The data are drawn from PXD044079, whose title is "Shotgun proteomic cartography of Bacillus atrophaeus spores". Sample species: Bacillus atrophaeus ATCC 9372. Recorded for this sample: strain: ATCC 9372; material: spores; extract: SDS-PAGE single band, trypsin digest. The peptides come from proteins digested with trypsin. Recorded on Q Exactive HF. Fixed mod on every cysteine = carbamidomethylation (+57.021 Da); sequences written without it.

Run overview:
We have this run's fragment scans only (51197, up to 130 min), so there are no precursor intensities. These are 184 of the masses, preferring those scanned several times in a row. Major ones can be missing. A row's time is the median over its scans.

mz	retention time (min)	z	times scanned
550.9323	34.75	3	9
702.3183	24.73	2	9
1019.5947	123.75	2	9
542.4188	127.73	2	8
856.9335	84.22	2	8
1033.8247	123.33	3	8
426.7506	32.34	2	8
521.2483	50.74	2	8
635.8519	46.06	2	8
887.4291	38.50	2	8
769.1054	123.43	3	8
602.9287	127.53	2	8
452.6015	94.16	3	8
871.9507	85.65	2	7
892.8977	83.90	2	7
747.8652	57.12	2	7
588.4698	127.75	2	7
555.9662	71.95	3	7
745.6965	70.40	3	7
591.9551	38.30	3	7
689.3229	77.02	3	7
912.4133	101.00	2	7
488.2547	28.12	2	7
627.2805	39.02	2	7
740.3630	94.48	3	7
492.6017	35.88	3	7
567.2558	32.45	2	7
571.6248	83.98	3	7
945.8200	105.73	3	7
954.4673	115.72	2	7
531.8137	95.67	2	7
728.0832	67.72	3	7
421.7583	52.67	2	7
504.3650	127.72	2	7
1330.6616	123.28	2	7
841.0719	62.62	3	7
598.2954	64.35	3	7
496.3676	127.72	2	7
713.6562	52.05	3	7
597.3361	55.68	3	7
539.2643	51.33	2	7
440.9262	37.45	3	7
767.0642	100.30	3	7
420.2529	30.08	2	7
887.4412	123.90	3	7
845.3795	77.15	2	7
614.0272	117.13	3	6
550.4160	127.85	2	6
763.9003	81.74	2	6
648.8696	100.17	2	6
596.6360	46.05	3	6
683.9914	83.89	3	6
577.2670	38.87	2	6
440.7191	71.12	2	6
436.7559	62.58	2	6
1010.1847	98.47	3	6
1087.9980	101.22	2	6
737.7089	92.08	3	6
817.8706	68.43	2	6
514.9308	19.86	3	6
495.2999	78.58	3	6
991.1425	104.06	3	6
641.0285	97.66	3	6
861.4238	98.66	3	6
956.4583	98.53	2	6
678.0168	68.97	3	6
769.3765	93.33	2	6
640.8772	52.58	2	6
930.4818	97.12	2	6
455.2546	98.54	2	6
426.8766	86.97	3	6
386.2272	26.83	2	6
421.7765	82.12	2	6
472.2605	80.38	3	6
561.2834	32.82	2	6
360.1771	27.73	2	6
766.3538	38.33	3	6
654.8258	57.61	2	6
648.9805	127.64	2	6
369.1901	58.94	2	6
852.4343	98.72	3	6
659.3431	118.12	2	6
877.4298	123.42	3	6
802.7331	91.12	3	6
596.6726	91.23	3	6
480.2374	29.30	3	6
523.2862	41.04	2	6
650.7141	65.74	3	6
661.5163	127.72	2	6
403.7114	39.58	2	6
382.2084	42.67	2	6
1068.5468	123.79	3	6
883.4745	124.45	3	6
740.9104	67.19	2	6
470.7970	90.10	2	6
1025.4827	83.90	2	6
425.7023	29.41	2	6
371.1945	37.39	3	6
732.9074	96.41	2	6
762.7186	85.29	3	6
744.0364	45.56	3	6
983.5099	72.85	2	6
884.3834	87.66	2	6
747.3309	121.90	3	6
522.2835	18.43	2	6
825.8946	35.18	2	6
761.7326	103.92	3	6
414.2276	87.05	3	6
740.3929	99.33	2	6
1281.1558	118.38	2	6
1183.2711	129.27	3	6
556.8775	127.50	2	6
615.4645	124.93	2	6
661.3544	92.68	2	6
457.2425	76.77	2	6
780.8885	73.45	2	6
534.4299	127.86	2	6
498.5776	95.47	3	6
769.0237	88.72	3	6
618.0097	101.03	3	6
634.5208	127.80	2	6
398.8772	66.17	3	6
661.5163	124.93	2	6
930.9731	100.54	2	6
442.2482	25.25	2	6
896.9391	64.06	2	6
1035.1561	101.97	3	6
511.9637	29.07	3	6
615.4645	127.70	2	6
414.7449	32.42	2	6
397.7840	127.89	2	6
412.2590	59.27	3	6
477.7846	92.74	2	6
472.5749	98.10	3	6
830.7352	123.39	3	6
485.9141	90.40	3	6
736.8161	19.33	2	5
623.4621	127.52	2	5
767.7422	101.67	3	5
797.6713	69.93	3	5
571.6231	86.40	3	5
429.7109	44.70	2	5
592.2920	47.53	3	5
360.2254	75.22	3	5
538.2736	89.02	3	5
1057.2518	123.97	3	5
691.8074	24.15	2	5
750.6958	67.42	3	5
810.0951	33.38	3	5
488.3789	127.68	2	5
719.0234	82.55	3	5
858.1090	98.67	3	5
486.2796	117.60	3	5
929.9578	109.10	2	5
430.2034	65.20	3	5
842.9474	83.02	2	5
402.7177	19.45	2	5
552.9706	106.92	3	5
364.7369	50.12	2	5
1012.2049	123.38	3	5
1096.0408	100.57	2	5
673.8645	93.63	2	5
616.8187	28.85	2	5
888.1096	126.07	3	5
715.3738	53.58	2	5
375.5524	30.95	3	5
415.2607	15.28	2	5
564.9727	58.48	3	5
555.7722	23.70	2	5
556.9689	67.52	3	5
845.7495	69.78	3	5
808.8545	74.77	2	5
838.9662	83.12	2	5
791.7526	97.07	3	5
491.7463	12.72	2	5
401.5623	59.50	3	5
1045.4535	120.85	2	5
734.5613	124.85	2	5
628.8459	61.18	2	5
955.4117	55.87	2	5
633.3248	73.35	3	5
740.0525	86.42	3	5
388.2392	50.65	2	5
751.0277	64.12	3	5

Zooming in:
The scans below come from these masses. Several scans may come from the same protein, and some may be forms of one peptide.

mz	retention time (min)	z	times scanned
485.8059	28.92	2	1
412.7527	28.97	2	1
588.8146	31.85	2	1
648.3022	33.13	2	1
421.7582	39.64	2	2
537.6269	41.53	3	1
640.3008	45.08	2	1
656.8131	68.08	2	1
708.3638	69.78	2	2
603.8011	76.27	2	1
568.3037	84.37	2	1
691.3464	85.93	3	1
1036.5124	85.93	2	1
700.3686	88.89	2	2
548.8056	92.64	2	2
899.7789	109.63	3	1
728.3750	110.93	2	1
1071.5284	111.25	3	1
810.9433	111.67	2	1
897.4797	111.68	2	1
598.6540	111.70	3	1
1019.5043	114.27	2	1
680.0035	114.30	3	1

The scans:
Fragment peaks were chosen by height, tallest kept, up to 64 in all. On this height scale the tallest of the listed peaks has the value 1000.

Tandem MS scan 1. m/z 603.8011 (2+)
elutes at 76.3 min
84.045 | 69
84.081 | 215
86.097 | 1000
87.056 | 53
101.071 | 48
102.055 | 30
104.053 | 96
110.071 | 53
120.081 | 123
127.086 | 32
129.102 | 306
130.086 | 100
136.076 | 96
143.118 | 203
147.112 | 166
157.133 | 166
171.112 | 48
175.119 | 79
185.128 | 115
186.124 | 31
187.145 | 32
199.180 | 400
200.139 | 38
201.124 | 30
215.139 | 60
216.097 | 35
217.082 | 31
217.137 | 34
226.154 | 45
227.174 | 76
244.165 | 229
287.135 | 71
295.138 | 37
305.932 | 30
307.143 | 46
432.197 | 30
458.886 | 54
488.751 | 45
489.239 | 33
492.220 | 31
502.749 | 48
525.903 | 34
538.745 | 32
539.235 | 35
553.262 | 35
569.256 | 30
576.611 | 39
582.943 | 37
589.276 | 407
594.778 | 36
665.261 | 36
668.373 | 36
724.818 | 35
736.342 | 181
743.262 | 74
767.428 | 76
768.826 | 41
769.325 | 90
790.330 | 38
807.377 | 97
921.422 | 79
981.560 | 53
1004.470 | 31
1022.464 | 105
Top hit: ALTNAFPGMER
Certainty: confident
Not ruled out: none in contention
Ion assignments: 86.097 = imm(L/I), 589.276 = y5, 736.342 = y6, 157.133 = a2, 120.081 = imm(F), 185.128 = b2, 1022.464 = y9, 807.377 = y7, 104.053 = imm(M), 921.422 = y8, 175.119 = y1, 287.135 = y2-NH3, 84.045 = imm(E-H2O), 215.139 = int(LT), 87.056 = imm(N), 295.138 = y5 2+, 216.097 = int(TN), 187.145 = int(LT-CO), 492.220 = y4, 1004.470 = y9-H2O, 102.055 = imm(E)

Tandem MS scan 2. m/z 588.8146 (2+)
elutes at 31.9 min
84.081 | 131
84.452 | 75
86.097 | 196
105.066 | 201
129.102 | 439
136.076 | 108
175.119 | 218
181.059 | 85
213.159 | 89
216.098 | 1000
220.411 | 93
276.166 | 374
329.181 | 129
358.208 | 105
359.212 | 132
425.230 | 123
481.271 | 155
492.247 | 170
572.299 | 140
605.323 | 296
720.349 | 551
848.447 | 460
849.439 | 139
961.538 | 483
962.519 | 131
Top hit: SQLKDLSETR
Certainty: confident
Not ruled out: none in contention
Ion assignments: 216.098 = b2, 720.349 = y6, 961.538 = y8, 848.447 = y7, 276.166 = y2, 605.323 = y5, 175.119 = y1, 86.097 = imm(L/I), 492.247 = y4, 481.271 = y8 2+, 572.299 = b5, 84.081 = imm(K-NH3), 329.181 = b3

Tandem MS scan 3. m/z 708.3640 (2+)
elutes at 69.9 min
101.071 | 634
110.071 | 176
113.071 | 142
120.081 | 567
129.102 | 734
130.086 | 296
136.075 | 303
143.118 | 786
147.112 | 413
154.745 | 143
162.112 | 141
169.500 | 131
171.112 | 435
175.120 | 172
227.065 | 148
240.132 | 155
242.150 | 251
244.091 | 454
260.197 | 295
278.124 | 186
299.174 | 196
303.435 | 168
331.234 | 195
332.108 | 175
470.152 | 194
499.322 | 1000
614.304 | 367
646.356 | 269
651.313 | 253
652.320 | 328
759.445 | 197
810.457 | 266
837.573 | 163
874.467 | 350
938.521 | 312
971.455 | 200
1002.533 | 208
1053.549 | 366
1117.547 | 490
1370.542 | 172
Top hit: GLQDGADIM[Oxidation]PAAIK
Certainty: confident
Not ruled out: none in contention
Ion assignments: 499.322 = y5, 143.118 = a2, 129.102 = y1-H2O, 101.071 = imm(Q), 1117.547 = y11, 244.091 = int(QD), 171.112 = b2, 147.112 = y1, 614.304 = y12-H2O 2+, 1053.549 = y11-CH4SO, 874.467 = y8, 130.086 = y1-NH3, 260.197 = y2, 646.356 = y6, 242.150 = int(LQ), 1002.533 = y10, 759.445 = y7, 299.174 = b3, 331.234 = y3, 240.132 = int(PAA)

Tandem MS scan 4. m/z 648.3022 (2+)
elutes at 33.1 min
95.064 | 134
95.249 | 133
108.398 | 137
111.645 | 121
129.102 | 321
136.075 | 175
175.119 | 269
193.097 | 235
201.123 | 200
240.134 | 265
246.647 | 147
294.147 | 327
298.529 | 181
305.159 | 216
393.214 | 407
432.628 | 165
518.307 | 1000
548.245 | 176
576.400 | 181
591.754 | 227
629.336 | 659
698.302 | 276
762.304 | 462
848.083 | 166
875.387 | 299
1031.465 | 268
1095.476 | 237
Top hit: LSGYLSEHDM[Oxidation]K
Certainty: confident
Not ruled out: none in contention
Ion assignments: 762.304 = y6, 294.147 = y2, 129.102 = y1-H2O, 875.387 = y7, 240.134 = b3-H2O, 1095.476 = y9, 591.754 = y10 2+, 201.123 = b2, 548.245 = y9 2+, 136.075 = imm(Y)

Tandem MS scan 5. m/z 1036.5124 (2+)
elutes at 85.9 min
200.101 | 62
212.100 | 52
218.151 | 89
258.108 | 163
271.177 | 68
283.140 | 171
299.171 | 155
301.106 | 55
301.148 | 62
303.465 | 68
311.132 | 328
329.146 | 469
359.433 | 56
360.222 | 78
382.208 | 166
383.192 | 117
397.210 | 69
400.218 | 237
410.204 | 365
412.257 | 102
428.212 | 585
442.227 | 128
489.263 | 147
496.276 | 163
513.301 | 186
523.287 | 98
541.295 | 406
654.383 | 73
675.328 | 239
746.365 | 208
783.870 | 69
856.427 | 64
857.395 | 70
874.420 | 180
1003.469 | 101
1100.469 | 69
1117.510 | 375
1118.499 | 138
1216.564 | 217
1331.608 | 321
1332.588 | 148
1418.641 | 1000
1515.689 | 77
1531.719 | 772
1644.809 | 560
Top hit: EGAAVIISDVNEQAGEEAAAK
Certainty: confident
Not ruled out: none in contention
Ion assignments: 1418.641 = y14, 1531.719 = y15, 428.212 = b5, 1644.809 = y16, 329.146 = b4, 541.295 = b6, 1117.510 = y11, 410.204 = b5-H2O, 311.132 = b4-H2O, 1331.608 = y13, 675.328 = y7, 400.218 = a5, 1216.564 = y12, 746.365 = y8, 513.301 = a6, 874.420 = y9, 258.108 = b3, 299.171 = int(GAAV), 489.263 = y5, 1003.469 = y10, 523.287 = b6-H2O, 218.151 = y2, 360.222 = y4, 654.383 = b7, 857.395 = y9-NH3, 1100.469 = y11-NH3, 271.177 = y3-H2O, 856.427 = b9, 200.101 = int(QA), 301.148 = a4

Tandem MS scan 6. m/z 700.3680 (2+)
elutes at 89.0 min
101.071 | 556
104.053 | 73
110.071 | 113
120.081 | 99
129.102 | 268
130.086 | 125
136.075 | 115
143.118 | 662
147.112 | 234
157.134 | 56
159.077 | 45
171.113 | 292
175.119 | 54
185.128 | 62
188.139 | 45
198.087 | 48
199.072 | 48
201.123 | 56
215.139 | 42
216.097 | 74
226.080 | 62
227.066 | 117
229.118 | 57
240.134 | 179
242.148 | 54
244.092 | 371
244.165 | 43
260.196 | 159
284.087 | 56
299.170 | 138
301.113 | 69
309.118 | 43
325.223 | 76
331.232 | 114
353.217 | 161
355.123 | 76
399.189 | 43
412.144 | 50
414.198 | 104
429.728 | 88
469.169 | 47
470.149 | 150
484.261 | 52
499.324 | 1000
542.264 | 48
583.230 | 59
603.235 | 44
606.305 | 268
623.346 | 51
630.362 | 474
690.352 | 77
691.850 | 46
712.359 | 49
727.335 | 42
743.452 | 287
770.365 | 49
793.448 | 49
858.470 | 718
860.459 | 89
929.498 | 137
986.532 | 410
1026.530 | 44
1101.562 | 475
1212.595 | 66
Against scan 3, this peptide measures about 15.99 Da lighter. Shared peaks include that scan's b2, b3, y1, y2, y3 and y5. Moved by the same mass: that scan's y6 to 630.362, y7 to 743.452, y8 to 858.470, y10 to 986.532, y11 to 1101.562.
Top hit: GLQDGADIMPAAIK
Certainty: confident
Not ruled out: none in contention
Ion assignments: 499.324 = y5, 858.470 = y8, 143.118 = a2, 101.071 = imm(Q), 1101.562 = y11, 630.362 = y6, 986.532 = y10, 244.092 = int(QD), 171.113 = b2, 743.452 = y7, 129.102 = y1-H2O, 606.305 = y12-H2O 2+, 147.112 = y1, 240.134 = int(PAA), 353.217 = int(PAAI), 260.196 = y2, 299.170 = b3, 929.498 = y9, 130.086 = y1-NH3, 331.232 = y3, 414.198 = b4, 216.097 = int(QD-CO), 104.053 = imm(M), 301.113 = int(QDG), 1212.595 = y12-NH3, 185.128 = int(AI), 229.118 = int(DI), 157.134 = int(AI-CO), 201.123 = int(DI-CO), 242.148 = int(LQ), 770.365 = b8, 542.264 = b6, 691.850 = precursor-NH3 2+

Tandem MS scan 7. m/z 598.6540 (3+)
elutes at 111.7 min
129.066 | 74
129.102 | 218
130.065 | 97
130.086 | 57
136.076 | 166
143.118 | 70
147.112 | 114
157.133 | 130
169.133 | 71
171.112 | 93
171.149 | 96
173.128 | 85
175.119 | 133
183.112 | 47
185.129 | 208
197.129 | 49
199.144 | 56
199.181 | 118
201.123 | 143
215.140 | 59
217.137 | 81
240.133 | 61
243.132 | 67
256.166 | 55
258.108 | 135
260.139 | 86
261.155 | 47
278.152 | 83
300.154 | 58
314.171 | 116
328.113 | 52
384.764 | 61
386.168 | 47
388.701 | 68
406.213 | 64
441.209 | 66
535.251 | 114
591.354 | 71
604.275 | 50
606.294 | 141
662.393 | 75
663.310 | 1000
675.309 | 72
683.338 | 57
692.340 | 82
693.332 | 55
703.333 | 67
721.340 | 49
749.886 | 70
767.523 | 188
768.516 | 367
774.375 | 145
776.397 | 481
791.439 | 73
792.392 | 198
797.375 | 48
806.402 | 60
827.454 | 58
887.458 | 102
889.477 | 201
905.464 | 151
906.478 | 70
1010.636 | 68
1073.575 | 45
Top hit: VTGATGYAALLLGAEQMK
Certainty: confident
Not ruled out: none in contention
Ion assignments: 663.310 = y6, 776.397 = y7, 129.102 = y1-H2O, 185.129 = int(AL), 889.477 = y8, 792.392 = b9, 136.076 = imm(Y), 905.464 = b10, 774.375 = b9-H2O, 201.123 = b2, 606.294 = y5, 258.108 = int(EQ), 157.133 = int(AL-CO), 147.112 = y1, 535.251 = y4, 887.458 = b10-H2O, 171.112 = int(LG), 173.128 = a2, 278.152 = y2, 129.066 = int(GA), 143.118 = int(LG-CO), 388.701 = y7 2+, 703.333 = b8-H2O, 406.213 = y3, 240.133 = b3-H2O, 130.086 = y1-NH3, 256.166 = int(AAL), 721.340 = b8, 183.112 = b2-H2O, 386.168 = int(GAEQ)

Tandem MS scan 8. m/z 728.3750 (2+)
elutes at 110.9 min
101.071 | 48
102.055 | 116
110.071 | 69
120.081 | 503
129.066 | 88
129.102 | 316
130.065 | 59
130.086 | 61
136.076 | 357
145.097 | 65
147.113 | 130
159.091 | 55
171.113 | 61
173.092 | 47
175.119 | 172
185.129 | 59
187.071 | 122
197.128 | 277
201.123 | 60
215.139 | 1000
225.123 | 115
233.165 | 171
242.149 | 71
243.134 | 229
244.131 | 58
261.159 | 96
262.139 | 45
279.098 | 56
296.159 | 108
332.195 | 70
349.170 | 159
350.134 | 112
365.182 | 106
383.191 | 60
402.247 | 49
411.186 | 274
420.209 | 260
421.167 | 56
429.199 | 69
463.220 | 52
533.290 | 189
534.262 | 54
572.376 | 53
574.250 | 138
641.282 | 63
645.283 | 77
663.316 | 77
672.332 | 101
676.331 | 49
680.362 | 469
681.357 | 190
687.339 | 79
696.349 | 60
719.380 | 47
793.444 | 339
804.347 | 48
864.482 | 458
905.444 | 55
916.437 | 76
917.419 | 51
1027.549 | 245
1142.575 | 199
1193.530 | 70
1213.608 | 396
Top hit: EIADYAIFLASDK
Certainty: confident
Not ruled out: none in contention
Ion assignments: 215.139 = a2, 120.081 = imm(F), 680.362 = y6, 864.482 = y8, 1213.608 = y11, 136.076 = imm(Y), 793.444 = y7, 129.102 = y1-H2O, 411.186 = b4-H2O, 420.209 = y4, 1027.549 = y9, 243.134 = b2, 1142.575 = y10, 533.290 = y5, 233.165 = int(IF-CO), 349.170 = y3, 574.250 = b5-H2O, 147.113 = y1, 187.071 = int(AD), 102.055 = a1, 225.123 = b2-H2O, 350.134 = int(ADY), 296.159 = b3-H2O, 261.159 = int(IF), 645.283 = b6-H2O, 332.195 = int(AIF), 429.199 = b4, 130.086 = y1-NH3, 185.129 = int(IA), 244.131 = y2-H2O, 279.098 = int(DY), 905.444 = b8-H2O, 463.220 = int(IADY), 262.139 = y2

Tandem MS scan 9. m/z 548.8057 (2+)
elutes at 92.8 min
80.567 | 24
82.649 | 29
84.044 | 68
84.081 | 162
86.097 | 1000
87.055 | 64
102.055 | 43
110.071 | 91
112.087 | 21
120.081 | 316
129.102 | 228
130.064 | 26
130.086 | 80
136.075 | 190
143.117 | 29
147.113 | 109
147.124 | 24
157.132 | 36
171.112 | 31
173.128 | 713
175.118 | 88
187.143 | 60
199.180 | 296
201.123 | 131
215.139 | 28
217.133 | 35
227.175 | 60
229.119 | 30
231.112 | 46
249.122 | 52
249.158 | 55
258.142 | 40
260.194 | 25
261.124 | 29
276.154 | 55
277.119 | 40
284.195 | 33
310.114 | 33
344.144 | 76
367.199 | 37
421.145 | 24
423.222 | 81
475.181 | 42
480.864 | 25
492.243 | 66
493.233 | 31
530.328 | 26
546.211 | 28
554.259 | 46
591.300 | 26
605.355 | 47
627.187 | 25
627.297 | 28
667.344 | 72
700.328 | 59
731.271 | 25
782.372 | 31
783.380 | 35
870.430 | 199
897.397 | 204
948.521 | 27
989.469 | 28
Top hit: IIGLGFEGYK
Certainty: confident
Not ruled out: none in contention
Ion assignments: 86.097 = imm(L/I), 120.081 = imm(F), 199.180 = a2, 129.102 = y1-H2O, 870.430 = y8, 136.075 = imm(Y), 84.081 = imm(K-NH3), 147.113 = y1, 130.086 = y1-NH3, 84.044 = imm(E-H2O), 227.175 = b2, 700.328 = y6, 249.122 = int(FE-CO), 102.055 = imm(E), 277.119 = int(FE), 367.199 = y3, 284.195 = b3, 171.112 = int(IG), 143.117 = int(IG-CO)
Likely interfering peptide: SIDDLMFEK/2 at m/z 549.26, with 201.123 = b2, 276.154 = y2, 423.222 = y3, 554.259 = y4, 667.344 = y5, 782.372 = y6, 897.397 = y7

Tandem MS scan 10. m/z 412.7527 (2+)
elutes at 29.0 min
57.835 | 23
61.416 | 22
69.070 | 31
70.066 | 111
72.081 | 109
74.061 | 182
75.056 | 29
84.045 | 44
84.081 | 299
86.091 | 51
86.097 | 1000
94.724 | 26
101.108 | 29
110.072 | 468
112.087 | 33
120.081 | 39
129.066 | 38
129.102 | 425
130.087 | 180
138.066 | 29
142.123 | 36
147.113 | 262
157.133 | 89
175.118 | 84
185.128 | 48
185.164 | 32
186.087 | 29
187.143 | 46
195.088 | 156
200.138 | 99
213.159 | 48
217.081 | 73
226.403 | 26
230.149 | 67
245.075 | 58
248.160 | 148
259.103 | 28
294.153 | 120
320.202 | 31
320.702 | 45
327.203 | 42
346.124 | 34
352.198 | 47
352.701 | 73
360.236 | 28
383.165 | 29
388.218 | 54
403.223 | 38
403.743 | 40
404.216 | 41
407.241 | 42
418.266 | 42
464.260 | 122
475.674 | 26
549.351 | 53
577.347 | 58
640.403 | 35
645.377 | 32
Top hit: HGVIGLTK
Certainty: confident
Not ruled out: none in contention
Ion assignments: 86.097 = imm(L/I), 110.072 = imm(H), 129.102 = y1-H2O, 84.081 = imm(K-NH3), 147.113 = y1, 74.061 = imm(T), 130.087 = y1-NH3, 195.088 = b2, 248.160 = y2, 464.260 = b5, 294.153 = b3, 72.081 = imm(V), 230.149 = y2-H2O, 577.347 = b6, 549.351 = a6, 213.159 = int(VI), 327.203 = int(GVIG), 407.241 = b4, 418.266 = y4, 403.743 = precursor-H2O 2+, 185.164 = int(VI-CO), 101.108 = imm(K)

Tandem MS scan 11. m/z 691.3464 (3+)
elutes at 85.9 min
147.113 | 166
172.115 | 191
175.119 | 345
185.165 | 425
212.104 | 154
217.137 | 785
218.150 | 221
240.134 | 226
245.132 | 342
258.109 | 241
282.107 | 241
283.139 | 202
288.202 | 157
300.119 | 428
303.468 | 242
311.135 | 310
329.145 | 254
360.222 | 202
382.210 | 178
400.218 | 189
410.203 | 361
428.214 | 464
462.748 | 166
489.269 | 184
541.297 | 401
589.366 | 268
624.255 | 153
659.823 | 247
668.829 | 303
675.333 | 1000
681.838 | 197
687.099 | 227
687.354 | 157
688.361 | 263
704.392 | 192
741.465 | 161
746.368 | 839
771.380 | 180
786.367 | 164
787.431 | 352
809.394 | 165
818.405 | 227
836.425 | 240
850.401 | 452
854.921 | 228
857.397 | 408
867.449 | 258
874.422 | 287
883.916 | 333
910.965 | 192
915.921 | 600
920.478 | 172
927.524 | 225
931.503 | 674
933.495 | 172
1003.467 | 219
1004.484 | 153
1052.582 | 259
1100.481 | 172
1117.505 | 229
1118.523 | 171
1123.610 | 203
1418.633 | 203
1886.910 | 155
Same neutral mass as scan 5, in a different charge state and at about the same time. Recurring here: that scan's y4, y5, y7, y8, y9, y10, y11 and y14.
Top hit: EGAAVIISDVNEQAGEEAAAK
Certainty: confident
Not ruled out: none in contention
Ion assignments: 675.333 = y7, 746.368 = y8, 428.214 = b5, 857.397 = y9-NH3, 541.297 = b6, 410.203 = b5-H2O, 311.135 = b4-H2O, 874.422 = y9, 329.145 = b4, 258.109 = b3, 1117.505 = y11, 218.150 = y2, 1003.467 = y10, 1418.633 = y14, 360.222 = y4, 400.218 = a5, 489.269 = y5, 1100.481 = y11-NH3, 147.113 = y1

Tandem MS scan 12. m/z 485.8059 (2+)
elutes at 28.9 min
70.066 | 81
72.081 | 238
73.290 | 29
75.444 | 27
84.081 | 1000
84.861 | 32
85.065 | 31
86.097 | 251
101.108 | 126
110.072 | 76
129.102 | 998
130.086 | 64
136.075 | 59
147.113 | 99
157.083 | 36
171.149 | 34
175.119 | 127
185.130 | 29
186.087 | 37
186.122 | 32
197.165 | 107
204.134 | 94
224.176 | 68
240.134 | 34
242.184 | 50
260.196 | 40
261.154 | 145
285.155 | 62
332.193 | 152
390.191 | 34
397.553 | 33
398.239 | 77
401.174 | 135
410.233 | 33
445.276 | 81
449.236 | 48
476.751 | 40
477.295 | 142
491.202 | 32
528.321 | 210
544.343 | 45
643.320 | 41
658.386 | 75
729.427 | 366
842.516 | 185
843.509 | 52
Top hit: KLANVIAGGK
Certainty: confident
Not ruled out: none in contention
Ion assignments: 84.081 = imm(K-NH3), 129.102 = y1-H2O, 729.427 = y8, 86.097 = imm(L/I), 72.081 = imm(V), 842.516 = y9, 332.193 = y4, 261.154 = y3, 477.295 = precursor-NH3 2+, 101.108 = a1, 147.113 = y1, 204.134 = y2, 445.276 = y5, 398.239 = int(LANV), 658.386 = y7, 224.176 = b2-H2O, 130.086 = y1-NH3, 285.155 = int(ANV), 242.184 = b2, 544.343 = y6, 186.087 = int(AGG), 410.233 = b4-NH3, 186.122 = y2-H2O

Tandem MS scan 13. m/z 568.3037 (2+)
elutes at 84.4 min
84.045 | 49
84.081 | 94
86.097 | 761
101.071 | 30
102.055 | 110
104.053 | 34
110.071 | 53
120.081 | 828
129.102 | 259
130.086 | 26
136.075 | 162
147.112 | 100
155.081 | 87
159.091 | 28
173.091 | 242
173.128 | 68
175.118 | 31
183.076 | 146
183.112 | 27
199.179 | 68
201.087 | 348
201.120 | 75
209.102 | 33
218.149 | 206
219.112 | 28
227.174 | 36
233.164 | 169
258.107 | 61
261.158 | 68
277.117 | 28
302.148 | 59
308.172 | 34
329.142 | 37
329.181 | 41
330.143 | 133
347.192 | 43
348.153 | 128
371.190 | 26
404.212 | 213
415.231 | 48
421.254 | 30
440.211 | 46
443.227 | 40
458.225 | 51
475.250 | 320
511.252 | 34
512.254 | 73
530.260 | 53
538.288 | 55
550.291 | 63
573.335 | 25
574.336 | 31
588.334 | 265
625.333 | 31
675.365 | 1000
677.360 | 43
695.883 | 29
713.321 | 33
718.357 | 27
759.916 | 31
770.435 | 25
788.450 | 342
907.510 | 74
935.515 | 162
Top hit: EAFLSLAGEAK
Certainty: confident
Not ruled out: none in contention
Ion assignments: 675.365 = y7, 120.081 = imm(F), 86.097 = imm(L/I), 201.087 = b2, 788.450 = y8, 475.250 = y5, 588.334 = y6, 129.102 = y1-H2O, 173.091 = a2, 404.212 = y4, 218.149 = y2, 233.164 = int(FL-CO), 935.515 = y9, 183.076 = b2-H2O, 330.143 = b3-H2O, 348.153 = b3, 102.055 = a1, 147.112 = y1, 84.081 = imm(K-NH3), 201.120 = y2-NH3, 261.158 = int(FL), 258.107 = int(AGE), 530.260 = b5-H2O, 458.225 = y5-NH3, 84.045 = imm(E-H2O), 347.192 = y3, 329.181 = y3-H2O, 443.227 = b4-H2O, 329.142 = int(AGEA), 219.112 = int(AF), 130.086 = y1-NH3, 371.190 = int(LAGE), 770.435 = y8-H2O

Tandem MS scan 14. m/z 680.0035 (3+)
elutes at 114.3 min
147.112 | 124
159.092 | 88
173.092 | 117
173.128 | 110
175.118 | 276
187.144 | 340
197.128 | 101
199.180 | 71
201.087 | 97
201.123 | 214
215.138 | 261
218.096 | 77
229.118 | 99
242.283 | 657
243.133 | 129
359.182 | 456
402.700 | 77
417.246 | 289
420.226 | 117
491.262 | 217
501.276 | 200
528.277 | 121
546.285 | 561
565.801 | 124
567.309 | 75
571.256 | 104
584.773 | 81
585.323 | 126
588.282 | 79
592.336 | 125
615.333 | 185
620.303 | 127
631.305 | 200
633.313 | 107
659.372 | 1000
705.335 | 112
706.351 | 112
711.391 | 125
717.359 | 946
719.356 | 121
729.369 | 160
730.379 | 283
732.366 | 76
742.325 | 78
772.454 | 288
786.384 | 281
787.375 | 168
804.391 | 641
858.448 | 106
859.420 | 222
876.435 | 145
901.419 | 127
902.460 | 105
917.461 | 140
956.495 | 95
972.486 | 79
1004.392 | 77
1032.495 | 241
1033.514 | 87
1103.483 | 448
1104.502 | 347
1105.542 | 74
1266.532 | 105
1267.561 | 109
Top hit: VPFGTEVEEDYLLEIER
Certainty: confident
Not ruled out: none in contention
Ion assignments: 659.372 = y5, 546.285 = y4, 1103.483 = b10, 417.246 = y3, 772.454 = y6, 730.379 = b7, 175.118 = y1, 859.420 = b8, 631.305 = b6, 528.277 = y4-H2O, 1266.532 = b11, 197.128 = b2, 1033.514 = y8-NH3

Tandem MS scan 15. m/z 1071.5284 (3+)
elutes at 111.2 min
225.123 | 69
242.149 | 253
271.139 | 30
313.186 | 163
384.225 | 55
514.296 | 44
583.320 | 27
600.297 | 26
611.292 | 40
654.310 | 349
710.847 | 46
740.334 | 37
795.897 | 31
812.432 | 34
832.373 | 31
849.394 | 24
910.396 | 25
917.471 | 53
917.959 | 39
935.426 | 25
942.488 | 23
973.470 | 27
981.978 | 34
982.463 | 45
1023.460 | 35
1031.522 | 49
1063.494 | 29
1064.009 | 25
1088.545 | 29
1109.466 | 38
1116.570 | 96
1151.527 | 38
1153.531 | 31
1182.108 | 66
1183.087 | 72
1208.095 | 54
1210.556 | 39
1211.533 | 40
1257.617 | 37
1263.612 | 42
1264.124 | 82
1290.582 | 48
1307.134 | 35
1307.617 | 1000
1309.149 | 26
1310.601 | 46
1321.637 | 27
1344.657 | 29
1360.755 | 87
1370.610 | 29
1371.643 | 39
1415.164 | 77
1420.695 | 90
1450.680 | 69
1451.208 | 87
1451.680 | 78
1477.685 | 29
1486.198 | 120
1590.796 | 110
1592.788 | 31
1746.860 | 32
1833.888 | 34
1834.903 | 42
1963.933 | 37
Top hit: IQAASESYMGLVESGVGLIPGGGGNKELYCR
Certainty: confident
Not ruled out: none in contention
Ion assignments: 1307.617 = y12, 654.310 = y12 2+, 242.149 = b2, 313.186 = b3, 1486.198 = y29 2+, 1590.796 = y15, 1116.570 = y22 2+, 1420.695 = y13, 1264.124 = y24 2+ isotope, 1415.164 = y27 2+, 225.123 = b2-NH3, 1450.680 = y28 2+, 1182.108 = y23 2+, 384.225 = b4, 917.471 = y18 2+, 1031.522 = y20 2+, 1290.582 = y12-NH3, 710.847 = y13 2+, 982.463 = y7, 1263.612 = y24 2+, 1834.903 = y18 isotope, 611.292 = y4, 1371.643 = y26 2+, 1210.556 = y11, 1151.527 = b11, 740.334 = y5, 1307.134 = y25 2+, 981.978 = y19 2+, 1833.888 = y18, 1746.860 = y17, 1153.531 = y10, 832.373 = b8-H2O, 795.897 = y15 2+, 271.139 = int(QAA), 1477.685 = y29-NH3 2+, 973.470 = y19-NH3 2+, 600.297 = b6

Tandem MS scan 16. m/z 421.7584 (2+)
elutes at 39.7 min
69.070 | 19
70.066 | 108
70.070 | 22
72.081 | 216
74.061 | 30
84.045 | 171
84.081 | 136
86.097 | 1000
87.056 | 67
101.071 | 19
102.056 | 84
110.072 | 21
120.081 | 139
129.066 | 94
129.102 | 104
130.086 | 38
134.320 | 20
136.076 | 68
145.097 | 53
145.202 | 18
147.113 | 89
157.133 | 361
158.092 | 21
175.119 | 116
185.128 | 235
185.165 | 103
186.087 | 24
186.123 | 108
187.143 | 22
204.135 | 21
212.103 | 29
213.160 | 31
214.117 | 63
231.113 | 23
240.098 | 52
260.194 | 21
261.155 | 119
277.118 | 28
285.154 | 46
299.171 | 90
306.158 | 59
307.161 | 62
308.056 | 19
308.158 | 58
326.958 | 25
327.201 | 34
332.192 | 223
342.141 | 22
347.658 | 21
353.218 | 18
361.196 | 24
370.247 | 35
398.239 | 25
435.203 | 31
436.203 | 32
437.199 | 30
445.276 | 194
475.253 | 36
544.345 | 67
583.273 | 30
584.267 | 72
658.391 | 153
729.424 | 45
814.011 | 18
Compared with scan 12, the neutral mass is about 128.10 Da lighter. Recurring here: that scan's y1, y2, y3, y4, y5, y6, y7 and y8.
Top hit: LANVIAGGK
Certainty: confident
Not ruled out: none in contention
Ion assignments: 86.097 = imm(L/I), 157.133 = a2, 185.128 = b2, 332.192 = y4, 72.081 = imm(V), 445.276 = y5, 658.391 = y7, 84.081 = imm(K-NH3), 261.155 = y3, 186.123 = y2-H2O, 129.102 = y1-H2O, 185.165 = int(VI-CO), 129.066 = int(AG), 299.171 = b3, 147.113 = y1, 87.056 = imm(N), 544.345 = y6, 214.117 = int(NV), 285.154 = int(ANV), 729.424 = y8, 130.086 = y1-NH3, 370.247 = a4, 327.201 = int(NVI), 213.160 = int(VI), 398.239 = b4, 186.087 = int(AN), 158.092 = int(AN-CO), 204.135 = y2, 101.071 = int(AG-CO)

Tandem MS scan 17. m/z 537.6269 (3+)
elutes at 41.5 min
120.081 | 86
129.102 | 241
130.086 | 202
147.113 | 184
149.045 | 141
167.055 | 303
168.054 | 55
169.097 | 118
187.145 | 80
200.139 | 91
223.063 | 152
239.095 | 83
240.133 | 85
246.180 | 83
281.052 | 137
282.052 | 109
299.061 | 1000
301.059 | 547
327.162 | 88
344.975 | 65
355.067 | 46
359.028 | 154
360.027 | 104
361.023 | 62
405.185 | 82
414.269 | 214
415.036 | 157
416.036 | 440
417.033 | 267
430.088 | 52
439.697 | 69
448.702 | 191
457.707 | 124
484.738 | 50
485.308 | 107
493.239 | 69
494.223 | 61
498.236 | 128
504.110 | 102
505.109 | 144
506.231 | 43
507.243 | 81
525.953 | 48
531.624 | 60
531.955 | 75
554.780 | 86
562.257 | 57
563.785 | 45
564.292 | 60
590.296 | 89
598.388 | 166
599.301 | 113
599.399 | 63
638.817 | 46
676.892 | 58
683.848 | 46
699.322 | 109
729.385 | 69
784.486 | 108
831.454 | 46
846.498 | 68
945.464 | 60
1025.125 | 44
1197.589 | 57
Top hit: EEFRHQSVIAPAVK
Certainty: confident
Not ruled out: none in contention
Ion assignments: 129.102 = y1-H2O, 414.269 = y4, 130.086 = y1-NH3, 448.702 = b7-H2O 2+, 147.113 = y1, 598.388 = y6, 498.236 = b8-H2O 2+, 457.707 = b7 2+, 599.301 = b10 2+, 699.322 = b5, 784.486 = y8, 485.308 = y5, 590.296 = b10-H2O 2+, 554.780 = b9-H2O 2+, 120.081 = imm(F), 240.133 = int(APA), 246.180 = y2, 405.185 = b6-H2O 2+, 507.243 = b8 2+, 531.955 = precursor-NH3 3+, 531.624 = precursor-H2O 3+, 564.292 = b9 2+ isotope, 676.892 = y12 2+, 562.257 = b4, 1197.589 = b10, 638.817 = b11-H2O 2+, 563.785 = b9 2+

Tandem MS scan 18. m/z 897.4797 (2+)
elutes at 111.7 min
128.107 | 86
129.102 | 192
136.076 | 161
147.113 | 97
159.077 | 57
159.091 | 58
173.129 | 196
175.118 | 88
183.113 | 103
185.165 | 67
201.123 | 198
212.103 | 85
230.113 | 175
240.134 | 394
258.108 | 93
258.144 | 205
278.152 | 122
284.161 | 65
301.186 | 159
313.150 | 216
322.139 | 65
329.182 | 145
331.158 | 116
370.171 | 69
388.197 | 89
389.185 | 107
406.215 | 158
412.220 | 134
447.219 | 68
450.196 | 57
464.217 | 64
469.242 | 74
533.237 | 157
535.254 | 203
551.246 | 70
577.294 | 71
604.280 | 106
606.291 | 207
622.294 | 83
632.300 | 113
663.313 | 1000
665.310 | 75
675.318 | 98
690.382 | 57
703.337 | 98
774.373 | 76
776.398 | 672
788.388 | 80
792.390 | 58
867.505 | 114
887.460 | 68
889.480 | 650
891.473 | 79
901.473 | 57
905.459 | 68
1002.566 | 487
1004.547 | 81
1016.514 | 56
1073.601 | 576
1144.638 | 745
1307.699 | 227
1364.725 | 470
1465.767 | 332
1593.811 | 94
Same neutral mass as scan 7, at another charge and at about the same time. Recurring here: that scan's y1, y2, y3, y4, y5, y6, y7 and y8.
Top hit: VTGATGYAALLLGAEQMK
Certainty: confident
Not ruled out: none in contention
Ion assignments: 663.313 = y6, 1144.638 = y11, 776.398 = y7, 889.480 = y8, 1073.601 = y10, 1002.566 = y9, 1364.725 = y13, 240.134 = b3-H2O, 1465.767 = y14, 1307.699 = y12, 606.291 = y5, 258.144 = b3, 535.254 = y4, 201.123 = b2, 173.129 = a2, 129.102 = y1-H2O, 230.113 = int(TGA), 136.076 = imm(Y), 301.186 = a4, 406.215 = y3, 329.182 = b4, 412.220 = b5-H2O, 278.152 = y2, 632.300 = b7-H2O, 389.185 = y3-NH3, 183.113 = b2-H2O, 703.337 = b8-H2O, 147.113 = y1, 258.108 = int(EQ), 212.103 = int(TGA-H2O), 774.373 = b9-H2O, 469.242 = b6-H2O, 887.460 = b10-H2O, 322.139 = int(TGY), 792.390 = b9, 159.077 = int(TG)

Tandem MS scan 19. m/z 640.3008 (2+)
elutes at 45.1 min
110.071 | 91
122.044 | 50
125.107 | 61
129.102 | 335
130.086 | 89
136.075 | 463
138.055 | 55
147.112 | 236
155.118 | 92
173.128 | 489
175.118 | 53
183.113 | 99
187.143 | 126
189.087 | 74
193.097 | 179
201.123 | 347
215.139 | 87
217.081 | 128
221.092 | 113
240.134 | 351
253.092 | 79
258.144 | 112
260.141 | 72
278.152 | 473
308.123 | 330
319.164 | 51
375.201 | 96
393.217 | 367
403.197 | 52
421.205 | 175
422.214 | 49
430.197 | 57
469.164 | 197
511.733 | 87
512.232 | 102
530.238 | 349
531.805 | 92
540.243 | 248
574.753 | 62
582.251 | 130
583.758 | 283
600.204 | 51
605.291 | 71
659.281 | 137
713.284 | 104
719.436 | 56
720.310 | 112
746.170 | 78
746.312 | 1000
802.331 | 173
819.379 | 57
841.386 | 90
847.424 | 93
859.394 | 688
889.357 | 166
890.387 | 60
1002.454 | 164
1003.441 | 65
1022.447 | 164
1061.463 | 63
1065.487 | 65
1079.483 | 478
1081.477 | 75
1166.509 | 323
Relative to scan 4, this peptide measures about 16.00 Da lighter. The peaks in common include that scan's b2. Shifted by that mass, divided by the ion's charge: scan 4's y2 to 278.152, y6 to 746.312, y7 to 859.394, y9 to 1079.483, y9 2+ to 540.243.
Top hit: LSGYLSEHDMK
Certainty: confident
Not ruled out: none in contention
Ion assignments: 746.312 = y6, 859.394 = y7, 173.128 = a2, 1079.483 = y9, 278.152 = y2, 136.075 = imm(Y), 240.134 = b3-H2O, 530.238 = y4, 201.123 = b2, 129.102 = y1-H2O, 308.123 = int(SGY), 1166.509 = y10, 583.758 = y10 2+, 540.243 = y9 2+, 147.112 = y1, 469.164 = int(SEHD), 193.097 = int(GY-CO), 421.205 = b4, 1022.447 = y8, 1002.454 = b9, 659.281 = y5, 217.081 = int(SE), 221.092 = int(GY), 258.144 = b3, 512.232 = y4-H2O, 183.113 = b2-H2O, 110.071 = imm(H), 841.386 = y7-H2O, 130.086 = y1-NH3, 511.733 = y8 2+, 253.092 = int(HD), 189.087 = int(SE-CO), 260.141 = y2-H2O, 1061.463 = y9-H2O, 574.753 = y10-H2O 2+, 430.197 = y7 2+, 403.197 = b4-H2O

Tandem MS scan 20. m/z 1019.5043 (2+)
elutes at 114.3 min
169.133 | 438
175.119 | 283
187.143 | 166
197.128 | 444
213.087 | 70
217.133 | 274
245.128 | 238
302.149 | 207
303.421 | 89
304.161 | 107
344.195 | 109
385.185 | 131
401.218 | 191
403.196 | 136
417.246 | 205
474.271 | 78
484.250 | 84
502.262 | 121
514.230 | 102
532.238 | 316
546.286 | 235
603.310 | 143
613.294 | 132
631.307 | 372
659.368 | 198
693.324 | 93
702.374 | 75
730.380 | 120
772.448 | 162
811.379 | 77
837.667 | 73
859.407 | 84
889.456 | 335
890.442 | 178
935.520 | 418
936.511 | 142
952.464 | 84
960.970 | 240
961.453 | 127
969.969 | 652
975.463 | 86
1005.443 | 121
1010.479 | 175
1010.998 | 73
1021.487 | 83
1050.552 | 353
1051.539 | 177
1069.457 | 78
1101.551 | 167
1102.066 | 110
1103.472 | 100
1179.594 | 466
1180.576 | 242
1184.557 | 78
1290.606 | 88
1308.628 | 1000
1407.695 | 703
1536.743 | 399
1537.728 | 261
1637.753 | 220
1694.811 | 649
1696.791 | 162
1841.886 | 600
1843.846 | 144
The same neutral mass as scan 14, in a different charge state and at about the same time. The peaks in common include that scan's b7, b8, b10, y1, y3, y4, y5 and y6.
Top hit: VPFGTEVEEDYLLEIER
Certainty: confident
Not ruled out: none in contention
Ion assignments: 1308.628 = y10, 1407.695 = y11, 969.969 = y16 2+, 1694.811 = y14, 1841.886 = y15, 1179.594 = y9, 197.128 = b2, 169.133 = a2, 935.520 = y7, 1536.743 = y12, 631.307 = b6, 1050.552 = y8, 532.238 = int(PFGTE), 175.119 = y1, 217.133 = int(PF-CO), 960.970 = y16-H2O 2+, 245.128 = int(PF), 546.286 = y4, 302.149 = int(PFG), 417.246 = y3, 659.368 = y5, 401.218 = b4, 772.448 = y6, 603.310 = a6, 403.196 = int(PFGT), 613.294 = b6-H2O, 961.453 = y16-NH3 2+, 502.262 = b5, 730.380 = b7, 344.195 = b3, 304.161 = y2, 1103.472 = b10, 1290.606 = y10-H2O, 859.407 = b8, 484.250 = b5-H2O, 474.271 = a5, 1010.998 = precursor-NH3 2+

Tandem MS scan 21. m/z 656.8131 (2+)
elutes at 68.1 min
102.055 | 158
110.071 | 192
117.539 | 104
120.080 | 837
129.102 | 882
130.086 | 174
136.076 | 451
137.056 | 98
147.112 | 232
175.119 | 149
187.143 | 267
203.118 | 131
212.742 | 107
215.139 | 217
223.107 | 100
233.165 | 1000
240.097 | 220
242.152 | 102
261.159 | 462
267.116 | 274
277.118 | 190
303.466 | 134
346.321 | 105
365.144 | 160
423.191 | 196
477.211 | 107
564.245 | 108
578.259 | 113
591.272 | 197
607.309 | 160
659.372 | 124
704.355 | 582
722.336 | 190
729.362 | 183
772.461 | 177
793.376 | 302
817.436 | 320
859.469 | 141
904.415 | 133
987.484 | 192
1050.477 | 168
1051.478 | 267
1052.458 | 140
Top hit: YSNMLIEESAR
Certainty: confident
Not ruled out: none in contention
Ion assignments: 704.355 = y6, 136.076 = imm(Y), 817.436 = y7, 591.272 = y5, 365.144 = b3, 102.055 = imm(E), 175.119 = y1, 223.107 = a2

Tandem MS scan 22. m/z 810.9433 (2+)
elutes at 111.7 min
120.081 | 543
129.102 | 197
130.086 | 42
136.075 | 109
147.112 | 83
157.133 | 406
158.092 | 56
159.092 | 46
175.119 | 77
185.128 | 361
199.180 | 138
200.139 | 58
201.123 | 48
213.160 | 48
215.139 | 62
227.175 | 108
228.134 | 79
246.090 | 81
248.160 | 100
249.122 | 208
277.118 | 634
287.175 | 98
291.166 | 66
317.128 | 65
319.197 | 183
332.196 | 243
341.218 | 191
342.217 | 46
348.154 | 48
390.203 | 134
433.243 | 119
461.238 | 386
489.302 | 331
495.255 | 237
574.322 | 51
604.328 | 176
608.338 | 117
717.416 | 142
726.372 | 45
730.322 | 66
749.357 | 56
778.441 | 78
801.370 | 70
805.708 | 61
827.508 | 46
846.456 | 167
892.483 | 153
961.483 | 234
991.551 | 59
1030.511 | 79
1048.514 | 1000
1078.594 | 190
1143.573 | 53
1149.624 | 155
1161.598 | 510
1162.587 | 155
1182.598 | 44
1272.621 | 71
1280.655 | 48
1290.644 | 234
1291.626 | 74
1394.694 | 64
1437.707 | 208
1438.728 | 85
Top hit: ILNMASVNGLIGFSGK
Certainty: confident
Not ruled out: none in contention
Ion assignments: 120.081 = imm(F), 495.255 = y5, 129.102 = y1-H2O, 341.218 = b3, 1078.594 = y11, 1149.624 = y12, 892.483 = y9, 199.180 = a2, 608.338 = y6, 227.175 = b2, 147.112 = y1, 778.441 = y8, 291.166 = y3, 317.128 = int(NMA), 1394.694 = y14, 991.551 = y10, 1280.655 = y13, 130.086 = y1-NH3

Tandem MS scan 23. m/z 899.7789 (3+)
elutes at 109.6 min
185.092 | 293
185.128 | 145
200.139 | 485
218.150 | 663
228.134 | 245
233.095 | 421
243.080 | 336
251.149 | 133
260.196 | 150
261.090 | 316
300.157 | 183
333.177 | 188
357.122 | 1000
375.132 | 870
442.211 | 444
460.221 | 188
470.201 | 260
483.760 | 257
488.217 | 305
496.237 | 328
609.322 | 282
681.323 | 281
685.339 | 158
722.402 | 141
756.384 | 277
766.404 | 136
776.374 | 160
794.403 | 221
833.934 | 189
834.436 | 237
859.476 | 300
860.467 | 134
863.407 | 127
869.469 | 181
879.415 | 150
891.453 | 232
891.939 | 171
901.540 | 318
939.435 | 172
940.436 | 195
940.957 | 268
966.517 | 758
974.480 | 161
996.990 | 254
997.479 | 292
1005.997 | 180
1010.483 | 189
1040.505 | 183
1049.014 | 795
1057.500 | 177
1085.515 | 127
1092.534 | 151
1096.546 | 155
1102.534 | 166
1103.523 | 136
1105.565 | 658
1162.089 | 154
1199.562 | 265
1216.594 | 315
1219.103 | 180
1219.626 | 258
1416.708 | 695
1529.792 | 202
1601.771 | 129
Top hit: EMNILSEVDHISINQDHLLYDAK
Certainty: confident
Not ruled out: none in contention
Ion assignments: 357.122 = b3-H2O, 375.132 = b3, 1049.014 = y18 2+, 1416.708 = y12, 218.150 = y2, 1105.565 = y19 2+, 200.139 = y2-H2O, 233.095 = a2, 243.080 = b2-H2O, 496.237 = y4, 261.090 = b2, 1216.594 = y10, 488.217 = b4, 859.476 = y7, 609.322 = y5, 756.384 = y13-H2O 2+, 1199.562 = y10-NH3, 470.201 = b4-H2O, 996.990 = y17-NH3 2+, 228.134 = int(NI), 834.436 = y14 2+ isotope, 891.453 = y15 2+, 1529.792 = y13, 833.934 = y14 2+, 333.177 = y3, 460.221 = a4, 1040.505 = y18-NH3 2+, 1219.103 = y21 2+, 1102.534 = y9, 974.480 = y8, 1096.546 = y19-H2O 2+, 1162.089 = y20 2+, 1092.534 = b19-H2O 2+, 722.402 = y6, 251.149 = int(HI), 1085.515 = y9-NH3

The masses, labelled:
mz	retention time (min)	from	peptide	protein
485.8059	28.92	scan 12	KLANVIAGGK	Enoyl-CoA hydratase/3-hydroxyacyl-CoA dehydrogenase (A0ABM5M0Z0)
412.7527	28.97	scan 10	HGVIGLTK	3-hydroxybutyrate dehydrogenase (A0ABM5M2P7)
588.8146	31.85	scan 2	SQLKDLSETR	3-hydroxybutyrate dehydrogenase (A0ABM5M2P7)
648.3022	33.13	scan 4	LSGYLSEHDM[Oxidation]K	Enoyl-CoA hydratase/3-hydroxyacyl-CoA dehydrogenase (A0ABM5M0Z0)
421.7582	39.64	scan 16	LANVIAGGK	Enoyl-CoA hydratase/3-hydroxyacyl-CoA dehydrogenase (A0ABM5M0Z0)
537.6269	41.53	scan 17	EEFRHQSVIAPAVK	aroQ
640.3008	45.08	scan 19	LSGYLSEHDMK	Enoyl-CoA hydratase/3-hydroxyacyl-CoA dehydrogenase (A0ABM5M0Z0)
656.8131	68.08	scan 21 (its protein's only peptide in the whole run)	YSNMLIEESAR	Transcriptional regulator, TetR family protein (A0ABM5LXK9) (rests on one peptide)
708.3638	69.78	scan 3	GLQDGADIM[Oxidation]PAAIK	Enoyl-CoA hydratase/3-hydroxyacyl-CoA dehydrogenase (A0ABM5M0Z0)
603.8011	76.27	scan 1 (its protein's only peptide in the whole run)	ALTNAFPGMER	Monooxygenase (Cytochrome P450) (A0ABM5LVC3) (rests on one peptide)
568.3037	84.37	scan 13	EAFLSLAGEAK	Enoyl-CoA hydratase/3-hydroxyacyl-CoA dehydrogenase (A0ABM5M0Z0)
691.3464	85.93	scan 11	EGAAVIISDVNEQAGEEAAAK	3-hydroxybutyrate dehydrogenase (A0ABM5M2P7)
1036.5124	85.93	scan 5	EGAAVIISDVNEQAGEEAAAK	3-hydroxybutyrate dehydrogenase (A0ABM5M2P7)
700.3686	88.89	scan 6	GLQDGADIMPAAIK	Enoyl-CoA hydratase/3-hydroxyacyl-CoA dehydrogenase (A0ABM5M0Z0)
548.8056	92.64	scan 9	IIGLGFEGYK	aroQ
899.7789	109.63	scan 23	EMNILSEVDHISINQDHLLYDAK	Enoyl-CoA hydratase/3-hydroxyacyl-CoA dehydrogenase (A0ABM5M0Z0)
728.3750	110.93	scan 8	EIADYAIFLASDK	3-hydroxybutyrate dehydrogenase (A0ABM5M2P7)
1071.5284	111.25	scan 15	IQAASESYMGLVESGVGLIPGGGGNKELYCR	Enoyl-CoA hydratase/3-hydroxyacyl-CoA dehydrogenase (A0ABM5M0Z0)
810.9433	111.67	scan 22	ILNMASVNGLIGFSGK	3-hydroxybutyrate dehydrogenase (A0ABM5M2P7)
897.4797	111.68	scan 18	VTGATGYAALLLGAEQMK	Enoyl-CoA hydratase/3-hydroxyacyl-CoA dehydrogenase (A0ABM5M0Z0)
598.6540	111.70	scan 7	VTGATGYAALLLGAEQMK	Enoyl-CoA hydratase/3-hydroxyacyl-CoA dehydrogenase (A0ABM5M0Z0)
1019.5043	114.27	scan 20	VPFGTEVEEDYLLEIER	Enoyl-CoA hydratase/3-hydroxyacyl-CoA dehydrogenase (A0ABM5M0Z0)
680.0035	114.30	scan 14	VPFGTEVEEDYLLEIER	Enoyl-CoA hydratase/3-hydroxyacyl-CoA dehydrogenase (A0ABM5M0Z0)

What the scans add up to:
- Scans 2, 5, 8, 10, 11 and 22: 5 peptides of 3-hydroxybutyrate dehydrogenase (BATR1942_17505, A0ABM5M2P7). These scans cover residues 30-50, 138-153, 161-168, 196-205 and 231-243 of its 261 residues.
- Scans 3, 4, 6, 7, 12, 13, 14, 15, 16, 18, 19, 20 and 23: 9 peptides of Enoyl-CoA hydratase/3-hydroxyacyl-CoA dehydrogenase (BATR1942_14340, A0ABM5M0Z0). These scans cover residues 597-627, 631-644, 663-685, 706-734 and 738-775 of its 792 residues.
- Scans 9 and 17: 2 peptides of 3-dehydroquinate dehydratase (aroQ, A0ABM5LYN1). These scans cover residues 108-121 and 124-133 of its 146 residues.